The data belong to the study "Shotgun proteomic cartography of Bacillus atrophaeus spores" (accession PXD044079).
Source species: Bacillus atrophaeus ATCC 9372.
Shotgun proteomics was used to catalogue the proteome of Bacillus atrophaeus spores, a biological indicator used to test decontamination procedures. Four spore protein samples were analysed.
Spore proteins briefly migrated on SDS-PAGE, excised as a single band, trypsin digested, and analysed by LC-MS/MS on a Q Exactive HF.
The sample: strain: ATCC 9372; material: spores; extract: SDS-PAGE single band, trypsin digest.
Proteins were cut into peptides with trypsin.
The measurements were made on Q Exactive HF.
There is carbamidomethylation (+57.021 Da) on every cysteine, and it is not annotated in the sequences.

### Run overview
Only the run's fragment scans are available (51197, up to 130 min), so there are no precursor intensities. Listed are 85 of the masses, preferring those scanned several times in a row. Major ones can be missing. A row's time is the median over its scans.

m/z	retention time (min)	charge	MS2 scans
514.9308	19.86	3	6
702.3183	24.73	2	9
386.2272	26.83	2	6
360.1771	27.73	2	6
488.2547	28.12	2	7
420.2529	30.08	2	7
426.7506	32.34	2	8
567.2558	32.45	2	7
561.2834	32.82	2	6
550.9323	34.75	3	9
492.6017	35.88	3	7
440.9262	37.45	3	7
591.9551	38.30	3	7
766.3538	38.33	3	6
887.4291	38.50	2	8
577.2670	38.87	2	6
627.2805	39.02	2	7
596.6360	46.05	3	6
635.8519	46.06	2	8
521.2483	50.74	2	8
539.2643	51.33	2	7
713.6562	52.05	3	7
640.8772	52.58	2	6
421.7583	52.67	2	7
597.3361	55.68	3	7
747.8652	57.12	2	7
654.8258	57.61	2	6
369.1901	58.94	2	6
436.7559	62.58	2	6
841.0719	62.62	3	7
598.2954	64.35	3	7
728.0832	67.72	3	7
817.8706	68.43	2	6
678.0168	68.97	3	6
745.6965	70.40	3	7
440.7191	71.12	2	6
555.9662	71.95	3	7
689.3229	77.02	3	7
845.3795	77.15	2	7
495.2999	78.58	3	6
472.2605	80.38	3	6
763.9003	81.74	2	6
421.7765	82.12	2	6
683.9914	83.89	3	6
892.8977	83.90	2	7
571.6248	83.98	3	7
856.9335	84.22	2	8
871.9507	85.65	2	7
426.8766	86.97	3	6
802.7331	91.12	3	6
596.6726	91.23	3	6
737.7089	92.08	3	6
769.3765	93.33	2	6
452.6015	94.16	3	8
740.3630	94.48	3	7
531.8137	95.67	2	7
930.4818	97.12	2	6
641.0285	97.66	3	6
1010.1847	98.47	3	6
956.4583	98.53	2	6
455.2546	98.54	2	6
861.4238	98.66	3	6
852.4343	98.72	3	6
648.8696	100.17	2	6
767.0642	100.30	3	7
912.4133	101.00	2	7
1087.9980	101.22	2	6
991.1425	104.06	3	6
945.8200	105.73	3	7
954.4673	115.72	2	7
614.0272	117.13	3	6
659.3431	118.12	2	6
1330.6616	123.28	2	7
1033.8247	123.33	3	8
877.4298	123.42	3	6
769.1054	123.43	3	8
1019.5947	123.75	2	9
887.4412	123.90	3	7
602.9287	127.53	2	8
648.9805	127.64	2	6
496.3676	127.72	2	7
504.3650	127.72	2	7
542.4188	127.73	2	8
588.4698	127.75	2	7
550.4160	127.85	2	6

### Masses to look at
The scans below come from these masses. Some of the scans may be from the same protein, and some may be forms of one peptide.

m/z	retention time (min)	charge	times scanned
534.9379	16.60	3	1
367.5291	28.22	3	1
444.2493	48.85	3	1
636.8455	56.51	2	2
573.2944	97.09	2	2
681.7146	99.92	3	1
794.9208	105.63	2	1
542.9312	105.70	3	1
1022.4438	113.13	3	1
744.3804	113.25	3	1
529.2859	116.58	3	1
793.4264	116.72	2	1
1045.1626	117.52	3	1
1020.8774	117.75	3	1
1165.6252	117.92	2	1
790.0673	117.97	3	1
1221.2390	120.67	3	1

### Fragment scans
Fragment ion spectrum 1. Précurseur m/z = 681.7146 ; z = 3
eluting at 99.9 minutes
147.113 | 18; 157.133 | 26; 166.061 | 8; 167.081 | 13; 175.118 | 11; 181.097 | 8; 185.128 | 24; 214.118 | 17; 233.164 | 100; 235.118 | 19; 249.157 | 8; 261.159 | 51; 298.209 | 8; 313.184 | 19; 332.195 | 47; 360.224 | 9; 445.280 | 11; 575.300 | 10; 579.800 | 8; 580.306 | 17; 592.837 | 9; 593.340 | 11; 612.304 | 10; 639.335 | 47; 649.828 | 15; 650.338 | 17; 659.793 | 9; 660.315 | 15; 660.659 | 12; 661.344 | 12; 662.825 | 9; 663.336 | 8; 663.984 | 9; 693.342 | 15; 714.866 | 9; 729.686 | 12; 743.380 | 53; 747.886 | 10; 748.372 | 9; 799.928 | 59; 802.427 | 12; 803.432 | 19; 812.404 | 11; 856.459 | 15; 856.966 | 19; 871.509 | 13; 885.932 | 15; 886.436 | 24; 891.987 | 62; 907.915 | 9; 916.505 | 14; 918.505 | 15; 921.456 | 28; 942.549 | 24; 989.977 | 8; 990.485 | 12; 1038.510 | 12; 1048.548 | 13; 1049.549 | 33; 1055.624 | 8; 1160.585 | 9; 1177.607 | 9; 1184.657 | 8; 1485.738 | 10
Peak assignments:
y1 +K: 147.11
y3 +NV: 360.22
y7: 871.51
y8 +A: 942.55
y9 +L: 1055.62
y10 +E: 1184.66
y10^2: 592.84
y12^2 +ED: 714.87
y13 +G: 1485.74
y13^2: 743.38
y14^2 +L: 799.93
y15^2 +I: 856.46
y16^2 +A: 891.99
b2 +FI: 261.16
b3 +A: 332.20
b4 +I: 445.28
a2: 233.16
int. IA-28: 157.13
int. IA: 185.13
int. NV: 214.12
int. IAI: 298.21
int. LAQ: 313.18
y10^2 isotope: 593.34
y15^2 isotope: 856.97
Proposed peptides:
* FIAILGEDELAQNRINVK, 99%
From: Histidine--tRNA ligase (hisS, A0ABM5LZI4)

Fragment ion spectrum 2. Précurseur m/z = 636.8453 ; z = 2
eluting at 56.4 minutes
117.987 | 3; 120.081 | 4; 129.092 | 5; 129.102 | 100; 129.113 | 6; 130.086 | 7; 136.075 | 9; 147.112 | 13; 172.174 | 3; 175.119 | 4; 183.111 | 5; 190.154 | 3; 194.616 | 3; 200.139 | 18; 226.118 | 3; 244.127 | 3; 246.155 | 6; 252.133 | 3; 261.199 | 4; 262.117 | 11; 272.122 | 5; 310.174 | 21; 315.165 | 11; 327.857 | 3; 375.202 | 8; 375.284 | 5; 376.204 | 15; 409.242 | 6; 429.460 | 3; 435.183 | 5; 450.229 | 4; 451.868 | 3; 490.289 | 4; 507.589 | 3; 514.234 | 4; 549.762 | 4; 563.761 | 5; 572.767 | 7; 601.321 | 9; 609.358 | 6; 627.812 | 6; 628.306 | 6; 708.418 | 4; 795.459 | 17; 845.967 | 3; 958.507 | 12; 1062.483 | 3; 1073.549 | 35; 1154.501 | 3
Peak assignments:
y1 +K: 147.11
y2 +Y: 310.17
y3 +V: 409.24
y5 +SL: 609.36
y6 +V: 708.42
y7 +S: 795.46
y8 +Y: 958.51
y9 +D: 1073.55
y10^2 +K: 601.32
b2 +AK: 200.14
b3 +D: 315.17
y1-18: 129.10
y1-17: 130.09
b2-17: 183.11
immonium Y: 136.08
Proposed peptides:
* AKDYSVSLVYK, 99%
From: Histidine--tRNA ligase (hisS, A0ABM5LZI4)

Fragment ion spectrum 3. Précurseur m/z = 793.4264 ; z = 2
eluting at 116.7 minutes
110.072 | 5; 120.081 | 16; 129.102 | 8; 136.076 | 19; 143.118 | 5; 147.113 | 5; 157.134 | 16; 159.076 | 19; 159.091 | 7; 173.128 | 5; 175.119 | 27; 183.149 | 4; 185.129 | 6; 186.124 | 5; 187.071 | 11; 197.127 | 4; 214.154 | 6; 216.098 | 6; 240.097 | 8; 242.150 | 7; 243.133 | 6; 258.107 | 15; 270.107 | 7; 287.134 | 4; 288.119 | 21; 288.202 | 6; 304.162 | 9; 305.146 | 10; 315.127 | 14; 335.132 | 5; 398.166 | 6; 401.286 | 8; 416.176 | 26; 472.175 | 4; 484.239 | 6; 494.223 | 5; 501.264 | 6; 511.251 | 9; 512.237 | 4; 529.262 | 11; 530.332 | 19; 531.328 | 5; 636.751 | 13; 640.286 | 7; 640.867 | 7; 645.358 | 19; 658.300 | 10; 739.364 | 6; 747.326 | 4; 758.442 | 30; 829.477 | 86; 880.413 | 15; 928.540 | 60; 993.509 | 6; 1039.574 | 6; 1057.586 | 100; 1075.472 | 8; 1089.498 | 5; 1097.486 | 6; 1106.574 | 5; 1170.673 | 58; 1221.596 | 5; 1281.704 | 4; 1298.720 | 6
Peak assignments:
y1 +R: 175.12
y2 +I: 288.20
y3 +L: 401.29
y4 +E: 530.33
y5 +D: 645.36
y6 +L: 758.44
y7 +A: 829.48
y8 +V: 928.54
y9 +E: 1057.59
y10 +L: 1170.67
y11 +Q: 1298.72
b2 +TG: 159.08
b3 +E: 288.12
b4 +Q: 416.18
b5 +L: 529.26
b6 +E: 658.30
y9-18: 1039.57
y11-17: 1281.70
y11-18^2: 640.87
b3-18: 270.11
b4-18: 398.17
b5-18: 511.25
b5-17: 512.24
b6-18: 640.29
b7-18: 739.36
a5: 501.26
int. AL-28: 157.13
int. AL: 185.13
int. GE: 187.07
int. QL-28: 214.15
int. EQ-18: 240.10
int. QL: 242.15
int. LE: 243.13
int. EQ: 258.11
int. GEQ: 315.13
Proposed peptides:
* TGEQLEVALDELIR, 99%
From: Histidine--tRNA ligase (hisS, A0ABM5LZI4)

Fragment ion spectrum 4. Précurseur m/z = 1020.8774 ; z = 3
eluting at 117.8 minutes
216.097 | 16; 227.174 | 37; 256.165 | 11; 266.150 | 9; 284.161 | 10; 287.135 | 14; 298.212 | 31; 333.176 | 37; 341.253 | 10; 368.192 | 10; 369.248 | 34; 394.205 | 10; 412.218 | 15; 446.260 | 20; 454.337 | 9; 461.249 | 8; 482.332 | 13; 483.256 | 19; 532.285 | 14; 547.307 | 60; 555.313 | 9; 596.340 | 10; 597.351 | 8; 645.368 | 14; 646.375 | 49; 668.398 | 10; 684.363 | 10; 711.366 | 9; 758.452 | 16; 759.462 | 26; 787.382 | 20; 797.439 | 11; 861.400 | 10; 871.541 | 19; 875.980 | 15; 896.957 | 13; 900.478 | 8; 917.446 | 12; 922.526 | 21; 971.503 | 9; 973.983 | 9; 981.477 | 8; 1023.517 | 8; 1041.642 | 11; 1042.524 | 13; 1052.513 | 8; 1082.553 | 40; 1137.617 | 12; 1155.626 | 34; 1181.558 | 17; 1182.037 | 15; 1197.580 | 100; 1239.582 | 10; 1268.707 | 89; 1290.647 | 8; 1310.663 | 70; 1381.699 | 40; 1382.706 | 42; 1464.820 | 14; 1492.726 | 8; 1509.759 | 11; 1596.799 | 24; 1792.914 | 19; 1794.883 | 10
Peak assignments:
y3 +GEK: 333.18
y4 +L: 446.26
y5 +T: 547.31
y6 +V: 646.38
y7 +I: 759.46
y8 +Y: 922.53
y9 +C: 1082.55
y10 +D: 1197.58
y11 +I: 1310.66
y12 +A: 1381.70
y13 +Q: 1509.76
y14 +S: 1596.80
y16 +PV: 1792.91
y16^2: 896.96
b2 +LL: 227.17
b3 +A: 298.21
b4 +A: 369.25
b5 +I: 482.33
b7 +DA: 668.40
b8 +E: 797.44
b11 +KTE: 1155.63
b12 +L: 1268.71
b14 +PV: 1464.82
b17^2 +SQA: 875.98
y13-17: 1492.73
b11-18: 1137.62
a4: 341.25
a5: 454.34
int. SQ: 216.10
int. LAA: 256.17
int. PVS-18: 266.15
int. PVS: 284.16
int. SQA: 287.14
int. PVSQ: 412.22
int. PVSQA: 483.26
int. PVSQAI: 596.34
y12 isotope: 1382.71
Proposed peptides:
* LLAAIDAEKTELPVSQAIDCYIVTLGEK, 99%
From: Histidine--tRNA ligase (hisS, A0ABM5LZI4)

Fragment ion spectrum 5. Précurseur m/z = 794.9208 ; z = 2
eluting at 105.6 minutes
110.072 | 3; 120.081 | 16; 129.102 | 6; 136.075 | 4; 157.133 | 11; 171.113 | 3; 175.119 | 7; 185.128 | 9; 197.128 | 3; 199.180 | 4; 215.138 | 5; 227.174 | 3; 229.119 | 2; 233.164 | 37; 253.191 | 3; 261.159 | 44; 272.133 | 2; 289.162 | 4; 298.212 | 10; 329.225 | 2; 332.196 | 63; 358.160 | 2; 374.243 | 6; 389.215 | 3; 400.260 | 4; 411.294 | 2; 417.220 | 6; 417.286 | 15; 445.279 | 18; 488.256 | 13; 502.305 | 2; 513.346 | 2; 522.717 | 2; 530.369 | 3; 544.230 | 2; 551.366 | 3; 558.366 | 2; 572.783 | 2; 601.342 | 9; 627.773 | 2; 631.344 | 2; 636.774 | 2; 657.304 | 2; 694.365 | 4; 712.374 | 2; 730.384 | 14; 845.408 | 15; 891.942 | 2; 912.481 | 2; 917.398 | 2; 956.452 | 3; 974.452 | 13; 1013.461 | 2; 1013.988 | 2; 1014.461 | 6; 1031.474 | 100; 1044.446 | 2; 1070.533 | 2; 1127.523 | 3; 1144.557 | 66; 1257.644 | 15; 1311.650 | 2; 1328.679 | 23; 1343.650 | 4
Relative to scan 1, this peptide measures about 454.29 Da lighter. Recurring here: scan 1's b2, b3 and b4. Shifted by that mass, divided by the ion's charge: scan 1's y7 to 417.22 (y3 here), y8 to 488.26 (y4 here), y9 to 601.34 (y5 here), y14^2 to 572.78 (y10^2 here).
Peak assignments:
y1 +R: 175.12
y2 +N: 289.16
y3 +Q: 417.22
y4 +A: 488.26
y5 +L: 601.34
y6 +E: 730.38
y7 +D: 845.41
y8 +E: 974.45
y9 +G: 1031.47
y10 +L: 1144.56
y10^2: 572.78
y11 +I: 1257.64
y12 +A: 1328.68
b2 +FI: 261.16
b3 +A: 332.20
b4 +I: 445.28
b5 +L: 558.37
y2-17: 272.13
y6-18: 712.37
y9-18: 1013.46
y10-17: 1127.52
y12-17: 1311.65
a2: 233.16
a4: 417.29
a5: 530.37
int. IA-28: 157.13
int. LG: 171.11
int. IA: 185.13
int. IL-28: 199.18
int. IL: 227.17
int. IAI: 298.21
int. DEL: 358.16
int. IAIL: 411.29
immonium F: 120.08
Proposed peptides:
* FIAILGEDELAQNR, 99%
From: Histidine--tRNA ligase (hisS, A0ABM5LZI4)

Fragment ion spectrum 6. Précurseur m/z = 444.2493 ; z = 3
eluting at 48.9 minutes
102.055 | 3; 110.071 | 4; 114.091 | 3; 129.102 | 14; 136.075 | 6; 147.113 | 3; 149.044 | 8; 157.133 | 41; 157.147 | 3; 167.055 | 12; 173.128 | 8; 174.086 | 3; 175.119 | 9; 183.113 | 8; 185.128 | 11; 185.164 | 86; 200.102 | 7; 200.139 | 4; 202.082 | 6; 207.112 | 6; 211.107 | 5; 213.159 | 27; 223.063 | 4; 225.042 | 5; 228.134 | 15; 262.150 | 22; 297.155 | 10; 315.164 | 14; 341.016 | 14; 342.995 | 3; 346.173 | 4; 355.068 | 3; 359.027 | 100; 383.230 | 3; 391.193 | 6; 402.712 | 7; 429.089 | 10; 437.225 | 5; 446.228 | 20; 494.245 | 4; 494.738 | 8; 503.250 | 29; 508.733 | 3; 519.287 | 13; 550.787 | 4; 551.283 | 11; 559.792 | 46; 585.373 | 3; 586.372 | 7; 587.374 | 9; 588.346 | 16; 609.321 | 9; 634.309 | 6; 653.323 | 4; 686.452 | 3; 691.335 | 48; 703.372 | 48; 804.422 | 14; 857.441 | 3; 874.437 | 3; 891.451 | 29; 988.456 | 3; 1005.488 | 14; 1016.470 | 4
Peak assignments:
y1 +R: 175.12
y2 +S: 262.15
y3 +E: 391.19
y4 +K: 519.29
y5 +D: 634.31
y6 +G: 691.34
y6^2: 346.17
y7 +L: 804.42
y7^2: 402.71
y8 +S: 891.45
y8^2: 446.23
y9 +N: 1005.49
y9^2: 503.25
y10^2 +L: 559.79
y11^2 +V: 609.32
b2 +LV: 213.16
y8-18^2: 437.23
y9-18^2: 494.25
y9-17^2: 494.74
y10-18^2: 550.79
y10-17^2: 551.28
a2: 185.16
int. NS-28: 174.09
int. LN-28: 200.14
int. NS: 202.08
int. LN: 228.13
int. LNS-18: 297.16
int. LNS: 315.16
immonium E: 102.06
Proposed peptides:
* LVLNSLGDKESR, 99%
From: Histidine--tRNA ligase (hisS, A0ABM5LZI4)

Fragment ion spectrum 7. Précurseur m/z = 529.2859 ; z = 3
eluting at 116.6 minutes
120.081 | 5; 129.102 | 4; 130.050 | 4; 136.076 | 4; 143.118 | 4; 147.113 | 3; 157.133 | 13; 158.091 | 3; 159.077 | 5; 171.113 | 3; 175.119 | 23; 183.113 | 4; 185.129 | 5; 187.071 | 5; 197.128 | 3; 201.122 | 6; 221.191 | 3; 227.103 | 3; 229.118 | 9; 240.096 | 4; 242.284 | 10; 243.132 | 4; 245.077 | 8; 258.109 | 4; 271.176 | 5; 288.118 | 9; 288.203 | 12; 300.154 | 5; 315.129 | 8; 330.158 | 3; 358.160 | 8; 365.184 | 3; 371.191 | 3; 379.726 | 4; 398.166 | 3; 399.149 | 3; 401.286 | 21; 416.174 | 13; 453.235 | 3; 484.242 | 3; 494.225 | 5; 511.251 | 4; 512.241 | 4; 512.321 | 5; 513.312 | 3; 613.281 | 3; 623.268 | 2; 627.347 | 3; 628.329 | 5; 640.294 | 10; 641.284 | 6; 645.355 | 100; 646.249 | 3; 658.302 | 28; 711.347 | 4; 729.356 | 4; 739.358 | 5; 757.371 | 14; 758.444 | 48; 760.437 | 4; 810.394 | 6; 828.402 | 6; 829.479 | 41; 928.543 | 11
The same neutral mass as scan 3, at another charge and at about the same time. Shared peaks include that scan's b6, y1, y2, y3, y5, y6, y7 and y8.
Peak assignments:
y1 +R: 175.12
y2 +I: 288.20
y3 +L: 401.29
y5 +DE: 645.36
y6 +L: 758.44
y6^2: 379.73
y7 +A: 829.48
y8 +V: 928.54
b2 +TG: 159.08
b3 +E: 288.12
b4 +Q: 416.17
b6 +LE: 658.30
b7 +V: 757.37
b8 +A: 828.40
y1-17: 158.09
y2-17: 271.18
y4-18: 512.32
y5-18: 627.35
y5-17: 628.33
b4-18: 398.17
b4-17: 399.15
b5-18: 511.25
b5-17: 512.24
b6-18: 640.29
b6-17: 641.28
b7-18: 739.36
b8-18: 810.39
int. VA-28: 143.12
int. AL-28: 157.13
int. VA: 171.11
int. AL: 185.13
int. GE: 187.07
int. EV-28: 201.12
int. EV: 229.12
int. EQ-18: 240.10
int. LE: 243.13
int. DE: 245.08
int. EQ: 258.11
int. EVA: 300.15
int. GEQ: 315.13
int. LDE: 358.16
int. EQL: 371.19
Proposed peptides:
* TGEQLEVALDELIR, 99%
From: Histidine--tRNA ligase (hisS, A0ABM5LZI4)

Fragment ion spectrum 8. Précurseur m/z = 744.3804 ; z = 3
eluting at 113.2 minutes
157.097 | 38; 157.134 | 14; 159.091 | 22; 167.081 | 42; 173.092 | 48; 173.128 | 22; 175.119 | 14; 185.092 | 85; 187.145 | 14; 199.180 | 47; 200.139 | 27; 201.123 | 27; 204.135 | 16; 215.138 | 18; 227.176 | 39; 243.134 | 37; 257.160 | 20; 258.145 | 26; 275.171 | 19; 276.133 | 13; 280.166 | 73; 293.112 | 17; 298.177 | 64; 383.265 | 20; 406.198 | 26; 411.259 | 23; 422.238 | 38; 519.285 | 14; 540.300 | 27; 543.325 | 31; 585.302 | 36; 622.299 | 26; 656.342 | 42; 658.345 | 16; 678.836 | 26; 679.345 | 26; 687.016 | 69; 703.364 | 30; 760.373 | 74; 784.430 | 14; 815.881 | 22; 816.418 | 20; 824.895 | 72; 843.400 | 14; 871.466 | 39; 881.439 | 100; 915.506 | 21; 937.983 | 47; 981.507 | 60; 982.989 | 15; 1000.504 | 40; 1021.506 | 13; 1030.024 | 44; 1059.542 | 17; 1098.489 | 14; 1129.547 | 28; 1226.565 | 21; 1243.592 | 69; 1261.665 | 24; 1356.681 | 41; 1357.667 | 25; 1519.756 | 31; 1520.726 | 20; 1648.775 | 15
Peak assignments:
y2 +QK: 275.17
y3 +F: 422.24
y4 +Y: 585.30
y5 +A: 656.34
y6 +K: 784.43
y7 +S: 871.47
y8 +E: 1000.50
y9 +E: 1129.55
y10 +N: 1243.59
y10^2: 622.30
y11 +L: 1356.68
y11^2: 678.84
y12 +Y: 1519.76
y12^2: 760.37
y13 +E: 1648.78
y13^2: 824.90
y14^2 +L: 881.44
y15^2 +I: 937.98
y16^2 +S: 981.51
y17^2 +P: 1030.02
y17^3: 687.02
b2 +TA: 173.09
y2-18: 257.16
y2-17: 258.15
y10-17: 1226.57
y13-18^2: 815.88
y17-17^2: 1021.51
int. PS-28: 157.10
int. PS-18: 167.08
int. SI-28: 173.13
int. PS: 185.09
int. IL-28: 199.18
int. KA: 200.14
int. SI: 201.12
int. LE-28: 215.14
int. IL: 227.18
int. LE: 243.13
int. FQ: 276.13
int. PSI-18: 280.17
int. EY: 293.11
int. PSI: 298.18
int. LEY: 406.20
int. PSIL: 411.26
int. ILEY: 519.29
int. PSILE: 540.30
int. PSILEY: 703.36
Proposed peptides:
* TAPSILEYLNEESKAYFQK, 99%
From: Histidine--tRNA ligase (hisS, A0ABM5LZI4)

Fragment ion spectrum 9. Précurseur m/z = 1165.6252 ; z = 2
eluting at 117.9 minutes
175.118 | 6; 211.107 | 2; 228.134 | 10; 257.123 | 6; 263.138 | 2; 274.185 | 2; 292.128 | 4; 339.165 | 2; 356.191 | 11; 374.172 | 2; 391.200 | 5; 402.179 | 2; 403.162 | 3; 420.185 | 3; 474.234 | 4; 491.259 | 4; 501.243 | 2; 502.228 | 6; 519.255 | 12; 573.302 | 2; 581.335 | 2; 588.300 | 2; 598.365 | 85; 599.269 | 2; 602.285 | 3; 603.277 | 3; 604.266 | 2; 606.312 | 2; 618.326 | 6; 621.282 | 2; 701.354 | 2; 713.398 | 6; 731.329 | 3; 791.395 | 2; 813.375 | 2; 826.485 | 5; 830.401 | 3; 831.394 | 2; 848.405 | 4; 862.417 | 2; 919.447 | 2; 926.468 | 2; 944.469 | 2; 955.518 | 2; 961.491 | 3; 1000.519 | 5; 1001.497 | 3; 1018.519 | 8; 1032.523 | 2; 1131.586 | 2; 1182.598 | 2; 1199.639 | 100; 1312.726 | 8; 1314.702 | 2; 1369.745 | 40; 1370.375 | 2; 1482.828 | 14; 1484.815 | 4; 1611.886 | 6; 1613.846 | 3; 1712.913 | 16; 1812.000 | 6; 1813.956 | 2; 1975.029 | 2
Peak assignments:
y1 +R: 175.12
y2 +V: 274.19
y5 +PNL: 598.37
y6 +D: 713.40
y7 +I: 826.49
y8 +E: 955.52
y10 +PF: 1199.64
y11 +I: 1312.73
y12 +G: 1369.75
y13 +L: 1482.83
y14 +E: 1611.89
y15 +T: 1712.91
y16 +V: 1812.00
y17 +Y: 1975.03
b2 +VQ: 228.13
b3 +Q: 356.19
b4 +Y: 519.26
b5 +V: 618.33
b7 +TE: 848.41
b8 +L: 961.49
b9 +G: 1018.52
b10 +I: 1131.59
y5-17: 581.34
y10-17: 1182.60
b2-17: 211.11
b3-17: 339.17
b4-18: 501.24
b4-17: 502.23
b6-18: 701.35
b7-18: 830.40
b7-17: 831.39
b8-17: 944.47
b9-18: 1000.52
b9-17: 1001.50
a4: 491.26
int. QQ: 257.12
int. YV: 263.14
int. QY: 292.13
int. PFE: 374.17
int. QYV: 391.20
int. QQY: 420.19
Proposed peptides:
* VQQYVTELGIPFEIDPNLVR, 99%
From: Histidine--tRNA ligase (hisS, A0ABM5LZI4)

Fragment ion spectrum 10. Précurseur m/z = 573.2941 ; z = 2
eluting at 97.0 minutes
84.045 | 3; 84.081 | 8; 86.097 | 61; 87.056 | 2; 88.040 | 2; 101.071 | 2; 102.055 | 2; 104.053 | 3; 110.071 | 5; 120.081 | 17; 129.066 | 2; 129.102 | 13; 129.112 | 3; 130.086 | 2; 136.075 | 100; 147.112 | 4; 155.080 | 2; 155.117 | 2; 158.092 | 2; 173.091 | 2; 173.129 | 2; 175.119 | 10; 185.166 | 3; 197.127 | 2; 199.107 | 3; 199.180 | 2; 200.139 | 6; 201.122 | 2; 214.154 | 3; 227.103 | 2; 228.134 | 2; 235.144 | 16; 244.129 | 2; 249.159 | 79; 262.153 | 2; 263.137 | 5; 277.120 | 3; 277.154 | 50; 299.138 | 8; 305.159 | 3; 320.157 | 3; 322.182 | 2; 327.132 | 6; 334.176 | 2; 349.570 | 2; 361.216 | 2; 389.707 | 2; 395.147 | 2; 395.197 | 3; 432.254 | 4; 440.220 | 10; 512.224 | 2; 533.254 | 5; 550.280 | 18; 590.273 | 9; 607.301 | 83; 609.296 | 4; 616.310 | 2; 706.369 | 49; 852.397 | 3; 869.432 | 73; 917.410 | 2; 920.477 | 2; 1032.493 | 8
Peak assignments:
y1 +R: 175.12
y4 +PMF: 550.28
y5 +G: 607.30
y6 +V: 706.37
y7 +Y: 869.43
y8 +Y: 1032.49
b2 +LY: 277.15
b3 +Y: 440.22
y1-17: 158.09
y2-17: 305.16
y4-17: 533.25
y5-17: 590.27
a2: 249.16
int. GP: 155.08
int. YV-28: 235.14
int. YV: 263.14
int. YY-28: 299.14
int. YVG: 320.16
int. YY: 327.13
immonium L/I: 86.10
immonium M: 104.05
immonium F: 120.08
immonium R: 129.11
immonium Y: 136.08
Proposed peptides:
* LYYVGPMFR, 99%
From: Histidine--tRNA ligase (hisS, A0ABM5LZI4)

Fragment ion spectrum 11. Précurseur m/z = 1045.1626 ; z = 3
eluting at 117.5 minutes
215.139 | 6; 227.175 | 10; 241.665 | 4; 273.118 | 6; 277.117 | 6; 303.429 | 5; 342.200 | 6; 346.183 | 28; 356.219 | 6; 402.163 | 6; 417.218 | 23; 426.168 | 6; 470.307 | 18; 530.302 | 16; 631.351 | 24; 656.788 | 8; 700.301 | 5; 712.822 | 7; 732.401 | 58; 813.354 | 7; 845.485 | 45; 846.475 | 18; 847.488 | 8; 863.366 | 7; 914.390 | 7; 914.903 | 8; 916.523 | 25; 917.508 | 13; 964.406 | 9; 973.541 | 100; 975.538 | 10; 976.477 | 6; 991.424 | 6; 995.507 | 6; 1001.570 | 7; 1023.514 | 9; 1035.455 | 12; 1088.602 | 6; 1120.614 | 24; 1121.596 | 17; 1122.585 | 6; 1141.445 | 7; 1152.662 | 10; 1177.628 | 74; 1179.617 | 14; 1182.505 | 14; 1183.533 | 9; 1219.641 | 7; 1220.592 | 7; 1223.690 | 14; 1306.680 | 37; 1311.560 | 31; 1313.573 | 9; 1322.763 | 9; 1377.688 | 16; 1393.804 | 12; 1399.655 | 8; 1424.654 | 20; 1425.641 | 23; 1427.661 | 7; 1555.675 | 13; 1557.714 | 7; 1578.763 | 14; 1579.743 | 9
Peak assignments:
y4: 346.18
y5 +A: 417.22
y6 +L: 530.30
y7 +T: 631.35
y8 +T: 732.40
y9 +I: 845.49
y10 +A: 916.52
y11 +G: 973.54
y12 +F: 1120.61
y13 +G: 1177.63
y14 +E: 1306.68
y15 +A: 1377.69
y17 +SN: 1578.76
y20^2 +EIM: 976.48
b7: 863.37
b8 +T: 964.41
b9 +A: 1035.46
b10 +F: 1182.51
b11 +E: 1311.56
b12 +I: 1424.65
b12^2: 712.82
b13 +M: 1555.68
b16^2 +SNA: 914.39
b14-17^2: 813.35
int. IT: 215.14
int. SNA: 273.12
int. FE: 277.12
int. SNAE: 402.16
Proposed peptides:
* GLDYYNHTAFEIMSNAEGFGAITTLAGGGR, 99%
From: Histidine--tRNA ligase (hisS, A0ABM5LZI4)

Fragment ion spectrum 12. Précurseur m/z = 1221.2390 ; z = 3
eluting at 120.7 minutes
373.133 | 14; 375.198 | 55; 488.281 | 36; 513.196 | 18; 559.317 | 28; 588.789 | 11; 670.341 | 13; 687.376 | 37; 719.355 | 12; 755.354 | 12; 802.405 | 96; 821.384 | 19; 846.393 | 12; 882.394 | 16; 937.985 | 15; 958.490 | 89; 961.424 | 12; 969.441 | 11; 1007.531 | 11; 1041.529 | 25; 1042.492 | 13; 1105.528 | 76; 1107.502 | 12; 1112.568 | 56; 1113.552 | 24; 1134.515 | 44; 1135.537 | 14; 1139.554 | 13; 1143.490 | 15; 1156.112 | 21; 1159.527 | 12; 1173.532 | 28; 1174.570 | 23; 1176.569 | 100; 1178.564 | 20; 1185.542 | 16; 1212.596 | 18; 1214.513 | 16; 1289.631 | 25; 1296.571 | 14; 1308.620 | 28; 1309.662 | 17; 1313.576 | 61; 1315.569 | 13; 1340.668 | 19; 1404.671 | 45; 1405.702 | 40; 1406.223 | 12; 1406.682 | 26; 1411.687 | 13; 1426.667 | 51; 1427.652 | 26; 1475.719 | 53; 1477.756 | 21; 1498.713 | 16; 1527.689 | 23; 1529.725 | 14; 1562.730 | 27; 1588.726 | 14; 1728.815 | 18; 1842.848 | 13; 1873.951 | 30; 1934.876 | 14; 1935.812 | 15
Peak assignments:
y3 +EAR: 375.20
y4 +L: 488.28
y5 +A: 559.32
y6 +Q: 687.38
y7 +D: 802.41
y9 +GV: 958.49
y10 +M[+15.9949]: 1105.53
y11 +A: 1176.57
y11^2: 588.79
y12 +I: 1289.63
y13 +D: 1404.67
y14 +A: 1475.72
y15 +S: 1562.73
y18 +DEQ: 1934.88
b8: 882.39
b10 +TC: 1143.49
b11 +A: 1214.51
b12 +V: 1313.58
b13 +L: 1426.67
b14 +T: 1527.69
b17 +SID: 1842.85
y6-17: 670.34
y10-64: 1041.53
y11-64: 1112.57
y11-17: 1159.53
y13-64: 1340.67
b12-17: 1296.57
b14-18^2: 755.35
int. DEQ: 373.13
Proposed peptides:
* AKYGFDAETCAVLTSIDEQSADIAM[+15.9949]GVDQALEAR, 99%
From: S-adenosylmethionine synthase (metK, A0ABM5M0D9)

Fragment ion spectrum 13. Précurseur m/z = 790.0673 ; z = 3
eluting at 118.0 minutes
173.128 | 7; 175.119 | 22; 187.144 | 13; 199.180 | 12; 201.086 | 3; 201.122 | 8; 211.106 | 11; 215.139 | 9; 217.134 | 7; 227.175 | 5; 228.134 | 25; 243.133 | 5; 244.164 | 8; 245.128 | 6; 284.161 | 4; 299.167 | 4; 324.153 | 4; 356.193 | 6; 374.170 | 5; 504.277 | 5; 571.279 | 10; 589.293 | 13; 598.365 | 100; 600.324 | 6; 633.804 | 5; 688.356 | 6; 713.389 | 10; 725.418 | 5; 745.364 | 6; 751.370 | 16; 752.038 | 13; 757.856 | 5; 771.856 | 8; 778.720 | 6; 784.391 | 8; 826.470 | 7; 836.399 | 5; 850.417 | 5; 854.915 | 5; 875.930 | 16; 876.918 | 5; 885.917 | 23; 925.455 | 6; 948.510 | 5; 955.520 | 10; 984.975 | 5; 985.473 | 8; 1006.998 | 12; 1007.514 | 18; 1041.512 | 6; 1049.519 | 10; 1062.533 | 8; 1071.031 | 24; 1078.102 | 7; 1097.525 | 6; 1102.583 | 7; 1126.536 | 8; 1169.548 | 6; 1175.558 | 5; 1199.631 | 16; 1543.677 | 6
Against scan 9, the neutral mass is about 37.94 Da heavier. The peaks in common include scan 9's b2, b3, y1, y5, y6, y7, y8 and y10. Shifted by that mass: scan 9's b10 to 1169.55.
Peak assignments:
y1 +R: 175.12
y5: 598.37
y6 +D: 713.39
y7 +I: 826.47
y8 +E: 955.52
y9 +F: 1102.58
y10 +P: 1199.63
y10^2: 600.32
y15^2: 875.93
y16^2 +V: 925.46
y17^2 +Y: 1007.00
y18^2 +Q: 1071.03
b2 +VQ: 228.13
b3 +Q: 356.19
b10: 1169.55
y18-17^2: 1062.53
y19-17^2: 1126.54
b2-17: 211.11
precursor-17^3: 784.39
int. VT-28: 173.13
int. VT: 201.12
int. EI-28: 215.14
int. PF-28: 217.13
int. EI: 243.13
int. PF: 245.13
int. PFE: 374.17
Proposed peptides:
* VQQYVTELGIPFEIDPNLVR plus a calcium ion in place of two protons (+37.947 Da), site not determined, 90%
From: Histidine--tRNA ligase (hisS, A0ABM5LZI4)

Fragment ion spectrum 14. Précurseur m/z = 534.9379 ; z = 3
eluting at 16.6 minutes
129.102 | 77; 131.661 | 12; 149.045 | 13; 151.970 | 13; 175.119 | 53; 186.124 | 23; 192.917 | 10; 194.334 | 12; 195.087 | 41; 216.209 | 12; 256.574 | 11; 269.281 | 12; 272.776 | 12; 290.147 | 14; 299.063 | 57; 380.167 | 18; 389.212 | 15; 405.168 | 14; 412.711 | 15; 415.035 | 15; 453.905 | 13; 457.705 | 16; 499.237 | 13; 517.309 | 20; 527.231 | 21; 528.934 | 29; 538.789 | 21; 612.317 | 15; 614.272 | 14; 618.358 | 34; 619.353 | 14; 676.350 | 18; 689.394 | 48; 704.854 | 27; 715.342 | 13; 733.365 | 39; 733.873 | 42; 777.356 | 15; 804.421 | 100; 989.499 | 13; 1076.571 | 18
Peak assignments:
y1 +R: 175.12
y2 +D: 290.15
y3 +V: 389.21
y4 +K: 517.31
y5 +T: 618.36
y6 +A: 689.39
y7 +D: 804.42
y10 +SGK: 1076.57
y10^2: 538.79
y11^2 +F: 612.32
y13^2 +GA: 676.35
y14^2 +G: 704.85
y15^2 +G: 733.37
b2 +HG: 195.09
b5 +GGA: 380.17
b6 +F: 527.23
b7 +S: 614.27
b10^2 +GKD: 457.71
a6: 499.24
precursor-18^3: 528.93
int. GK: 186.12
y15^2 isotope: 733.87
Proposed peptides:
* HGGGAFSGKDATKVDR, 99%
From: S-adenosylmethionine synthase (metK, A0ABM5M0D9)

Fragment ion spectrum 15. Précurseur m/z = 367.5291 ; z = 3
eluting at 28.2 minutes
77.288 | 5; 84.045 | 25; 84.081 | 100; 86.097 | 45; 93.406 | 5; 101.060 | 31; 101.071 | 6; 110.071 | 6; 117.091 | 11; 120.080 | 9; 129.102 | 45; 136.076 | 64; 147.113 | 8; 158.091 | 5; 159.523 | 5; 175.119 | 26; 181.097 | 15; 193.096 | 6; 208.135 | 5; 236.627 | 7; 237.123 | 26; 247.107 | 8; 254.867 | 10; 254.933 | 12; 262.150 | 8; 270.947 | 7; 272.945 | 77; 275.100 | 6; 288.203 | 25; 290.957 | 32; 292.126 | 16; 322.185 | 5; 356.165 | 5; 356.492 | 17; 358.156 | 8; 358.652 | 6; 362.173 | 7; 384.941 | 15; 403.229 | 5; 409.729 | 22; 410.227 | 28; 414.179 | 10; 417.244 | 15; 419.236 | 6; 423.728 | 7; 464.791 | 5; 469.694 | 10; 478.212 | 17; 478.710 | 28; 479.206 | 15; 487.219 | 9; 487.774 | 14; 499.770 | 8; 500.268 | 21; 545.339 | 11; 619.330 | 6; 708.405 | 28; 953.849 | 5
Peak assignments:
y1 +R: 175.12
y2 +I: 288.20
y3 +E: 417.24
y4 +K: 545.34
y5 +Y: 708.41
y7^2 +YQ: 500.27
y1-17: 158.09
y6-18^2: 409.73
y6-17^2: 410.23
b2-18: 247.11
a2: 237.12
immonium E-18: 84.05
immonium K-17: 84.08
immonium L/I: 86.10
immonium Q: 101.07
immonium Y: 136.08
Proposed peptides:
* TYQYKEIR, 99%
From: Histidine--tRNA ligase (hisS, A0ABM5LZI4)

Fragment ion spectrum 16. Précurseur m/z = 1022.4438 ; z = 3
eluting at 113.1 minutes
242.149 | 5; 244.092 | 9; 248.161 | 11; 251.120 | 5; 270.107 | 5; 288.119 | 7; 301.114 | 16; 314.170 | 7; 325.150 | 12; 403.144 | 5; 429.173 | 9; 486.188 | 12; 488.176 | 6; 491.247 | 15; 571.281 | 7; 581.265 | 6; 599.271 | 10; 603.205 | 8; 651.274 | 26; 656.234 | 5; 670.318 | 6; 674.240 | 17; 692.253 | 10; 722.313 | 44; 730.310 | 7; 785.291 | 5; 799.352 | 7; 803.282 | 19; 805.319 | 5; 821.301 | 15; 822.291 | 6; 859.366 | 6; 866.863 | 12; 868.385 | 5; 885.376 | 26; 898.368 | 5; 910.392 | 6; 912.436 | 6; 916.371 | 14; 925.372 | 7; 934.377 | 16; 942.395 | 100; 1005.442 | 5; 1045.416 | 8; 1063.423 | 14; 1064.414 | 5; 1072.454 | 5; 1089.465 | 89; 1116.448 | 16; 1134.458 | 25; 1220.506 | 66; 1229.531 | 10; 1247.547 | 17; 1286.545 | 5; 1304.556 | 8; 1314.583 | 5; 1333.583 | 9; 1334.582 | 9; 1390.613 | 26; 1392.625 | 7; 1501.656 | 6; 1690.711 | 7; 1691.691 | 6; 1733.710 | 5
Peak assignments:
y2 +TK: 248.16
y4 +NE: 491.25
y5 +C: 651.27
y6 +A: 722.31
y7 +Y: 885.38
y8 +G: 942.40
y9 +F: 1089.47
y10 +M: 1220.51
y11 +L: 1333.58
y12 +G: 1390.61
y15 +GDQ: 1690.71
b3 +EGT: 288.12
b7: 692.25
b8 +E: 821.30
b9 +I: 934.38
b10 +E: 1063.42
b11 +A: 1134.46
b12 +I: 1247.55
b13 +G: 1304.56
y8-17: 925.37
y13-17: 1501.66
b3-18: 270.11
b5-18: 488.18
b6-18: 603.21
b7-18: 674.24
b8-18: 803.28
b9-18: 916.37
b10-18: 1045.42
b11-18: 1116.45
b12-18: 1229.53
b13-18: 1286.55
int. AIG: 242.15
int. DQ: 244.09
int. GDQ: 301.11
int. AEI: 314.17
int. SDAE: 403.14
y11 isotope: 1334.58
Proposed peptides:
* EGTMSDAEIEAIGAGDQGLMFGYACNETK, 99%
From: S-adenosylmethionine synthase (metK, A0ABM5M0D9)

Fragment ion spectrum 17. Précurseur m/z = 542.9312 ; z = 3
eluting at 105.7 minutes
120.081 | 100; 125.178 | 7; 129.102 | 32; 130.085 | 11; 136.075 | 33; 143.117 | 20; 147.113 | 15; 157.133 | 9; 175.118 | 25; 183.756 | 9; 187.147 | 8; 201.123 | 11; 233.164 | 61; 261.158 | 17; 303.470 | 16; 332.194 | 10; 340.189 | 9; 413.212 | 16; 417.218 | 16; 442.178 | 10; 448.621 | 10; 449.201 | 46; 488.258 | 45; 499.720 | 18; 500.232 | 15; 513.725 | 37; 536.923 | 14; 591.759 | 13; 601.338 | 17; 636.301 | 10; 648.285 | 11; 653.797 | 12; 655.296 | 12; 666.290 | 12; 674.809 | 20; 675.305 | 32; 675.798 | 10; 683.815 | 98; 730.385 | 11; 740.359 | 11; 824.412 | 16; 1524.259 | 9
Against scan 5, the neutral mass is about 37.94 Da heavier. The peaks in common include that scan's b2, b3, y1, y3, y4, y5 and y6. Shifted by that mass, divided by the ion's charge: that scan's y10^2 to 591.76.
Peak assignments:
y1 +R: 175.12
y3 +QN: 417.22
y4 +A: 488.26
y5 +L: 601.34
y6 +E: 730.39
y7^2 +D[+37.9469]: 442.18
y10^2 +LGE: 591.76
y12^2 +AI: 683.82
y13^2 +I: 740.36
b2 +FI: 261.16
b3 +A: 332.19
y12-18^2: 674.81
y12-17^2: 675.31
a2: 233.16
precursor-18^3: 536.92
immonium F: 120.08
Proposed peptides:
* FIAILGEDELAQNR with a calcium ion in place of two protons (+37.947 Da) (unlocalised), 90%
From: Histidine--tRNA ligase (hisS, A0ABM5LZI4)

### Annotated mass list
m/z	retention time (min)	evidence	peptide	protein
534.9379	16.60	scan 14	HGGGAFSGKDATKVDR	metK
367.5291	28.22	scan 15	TYQYKEIR	hisS
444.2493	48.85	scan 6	LVLNSLGDKESR	hisS
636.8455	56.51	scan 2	AKDYSVSLVYK	hisS
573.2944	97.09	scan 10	LYYVGPMFR	hisS
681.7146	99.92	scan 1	FIAILGEDELAQNRINVK	hisS
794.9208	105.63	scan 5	FIAILGEDELAQNR	hisS
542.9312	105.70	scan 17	FIAILGEDELAQNR, carrying a calcium ion in place of two protons (+37.947 Da) at an undetermined site	hisS
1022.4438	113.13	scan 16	EGTMSDAEIEAIGAGDQGLMFGYACNETK	metK
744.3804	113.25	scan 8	TAPSILEYLNEESKAYFQK	hisS
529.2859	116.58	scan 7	TGEQLEVALDELIR	hisS
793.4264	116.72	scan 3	TGEQLEVALDELIR	hisS
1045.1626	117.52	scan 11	GLDYYNHTAFEIMSNAEGFGAITTLAGGGR	hisS
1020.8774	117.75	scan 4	LLAAIDAEKTELPVSQAIDCYIVTLGEK	hisS
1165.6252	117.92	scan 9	VQQYVTELGIPFEIDPNLVR	hisS
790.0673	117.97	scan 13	VQQYVTELGIPFEIDPNLVR, carrying a calcium ion in place of two protons (+37.947 Da) at an undetermined site	hisS
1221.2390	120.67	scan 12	AKYGFDAETCAVLTSIDEQSADIAM[+15.9949]GVDQALEAR	metK

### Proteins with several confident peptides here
- Scans 1, 2, 3, 4, 5, 6, 7, 8, 9, 10, 11, 13, 15 and 17: 11 peptides of Histidine--tRNA ligase (hisS, A0ABM5LZI4). These scans cover residues 33-40, 105-113, 162-173, 220-288, 313-351, 382-399 and 403-416 of its 424 residues.
- Scans 12, 14 and 16: 3 peptides of S-adenosylmethionine synthase (metK, A0ABM5M0D9). These scans cover residues 83-145 and 272-287 of its 400 residues.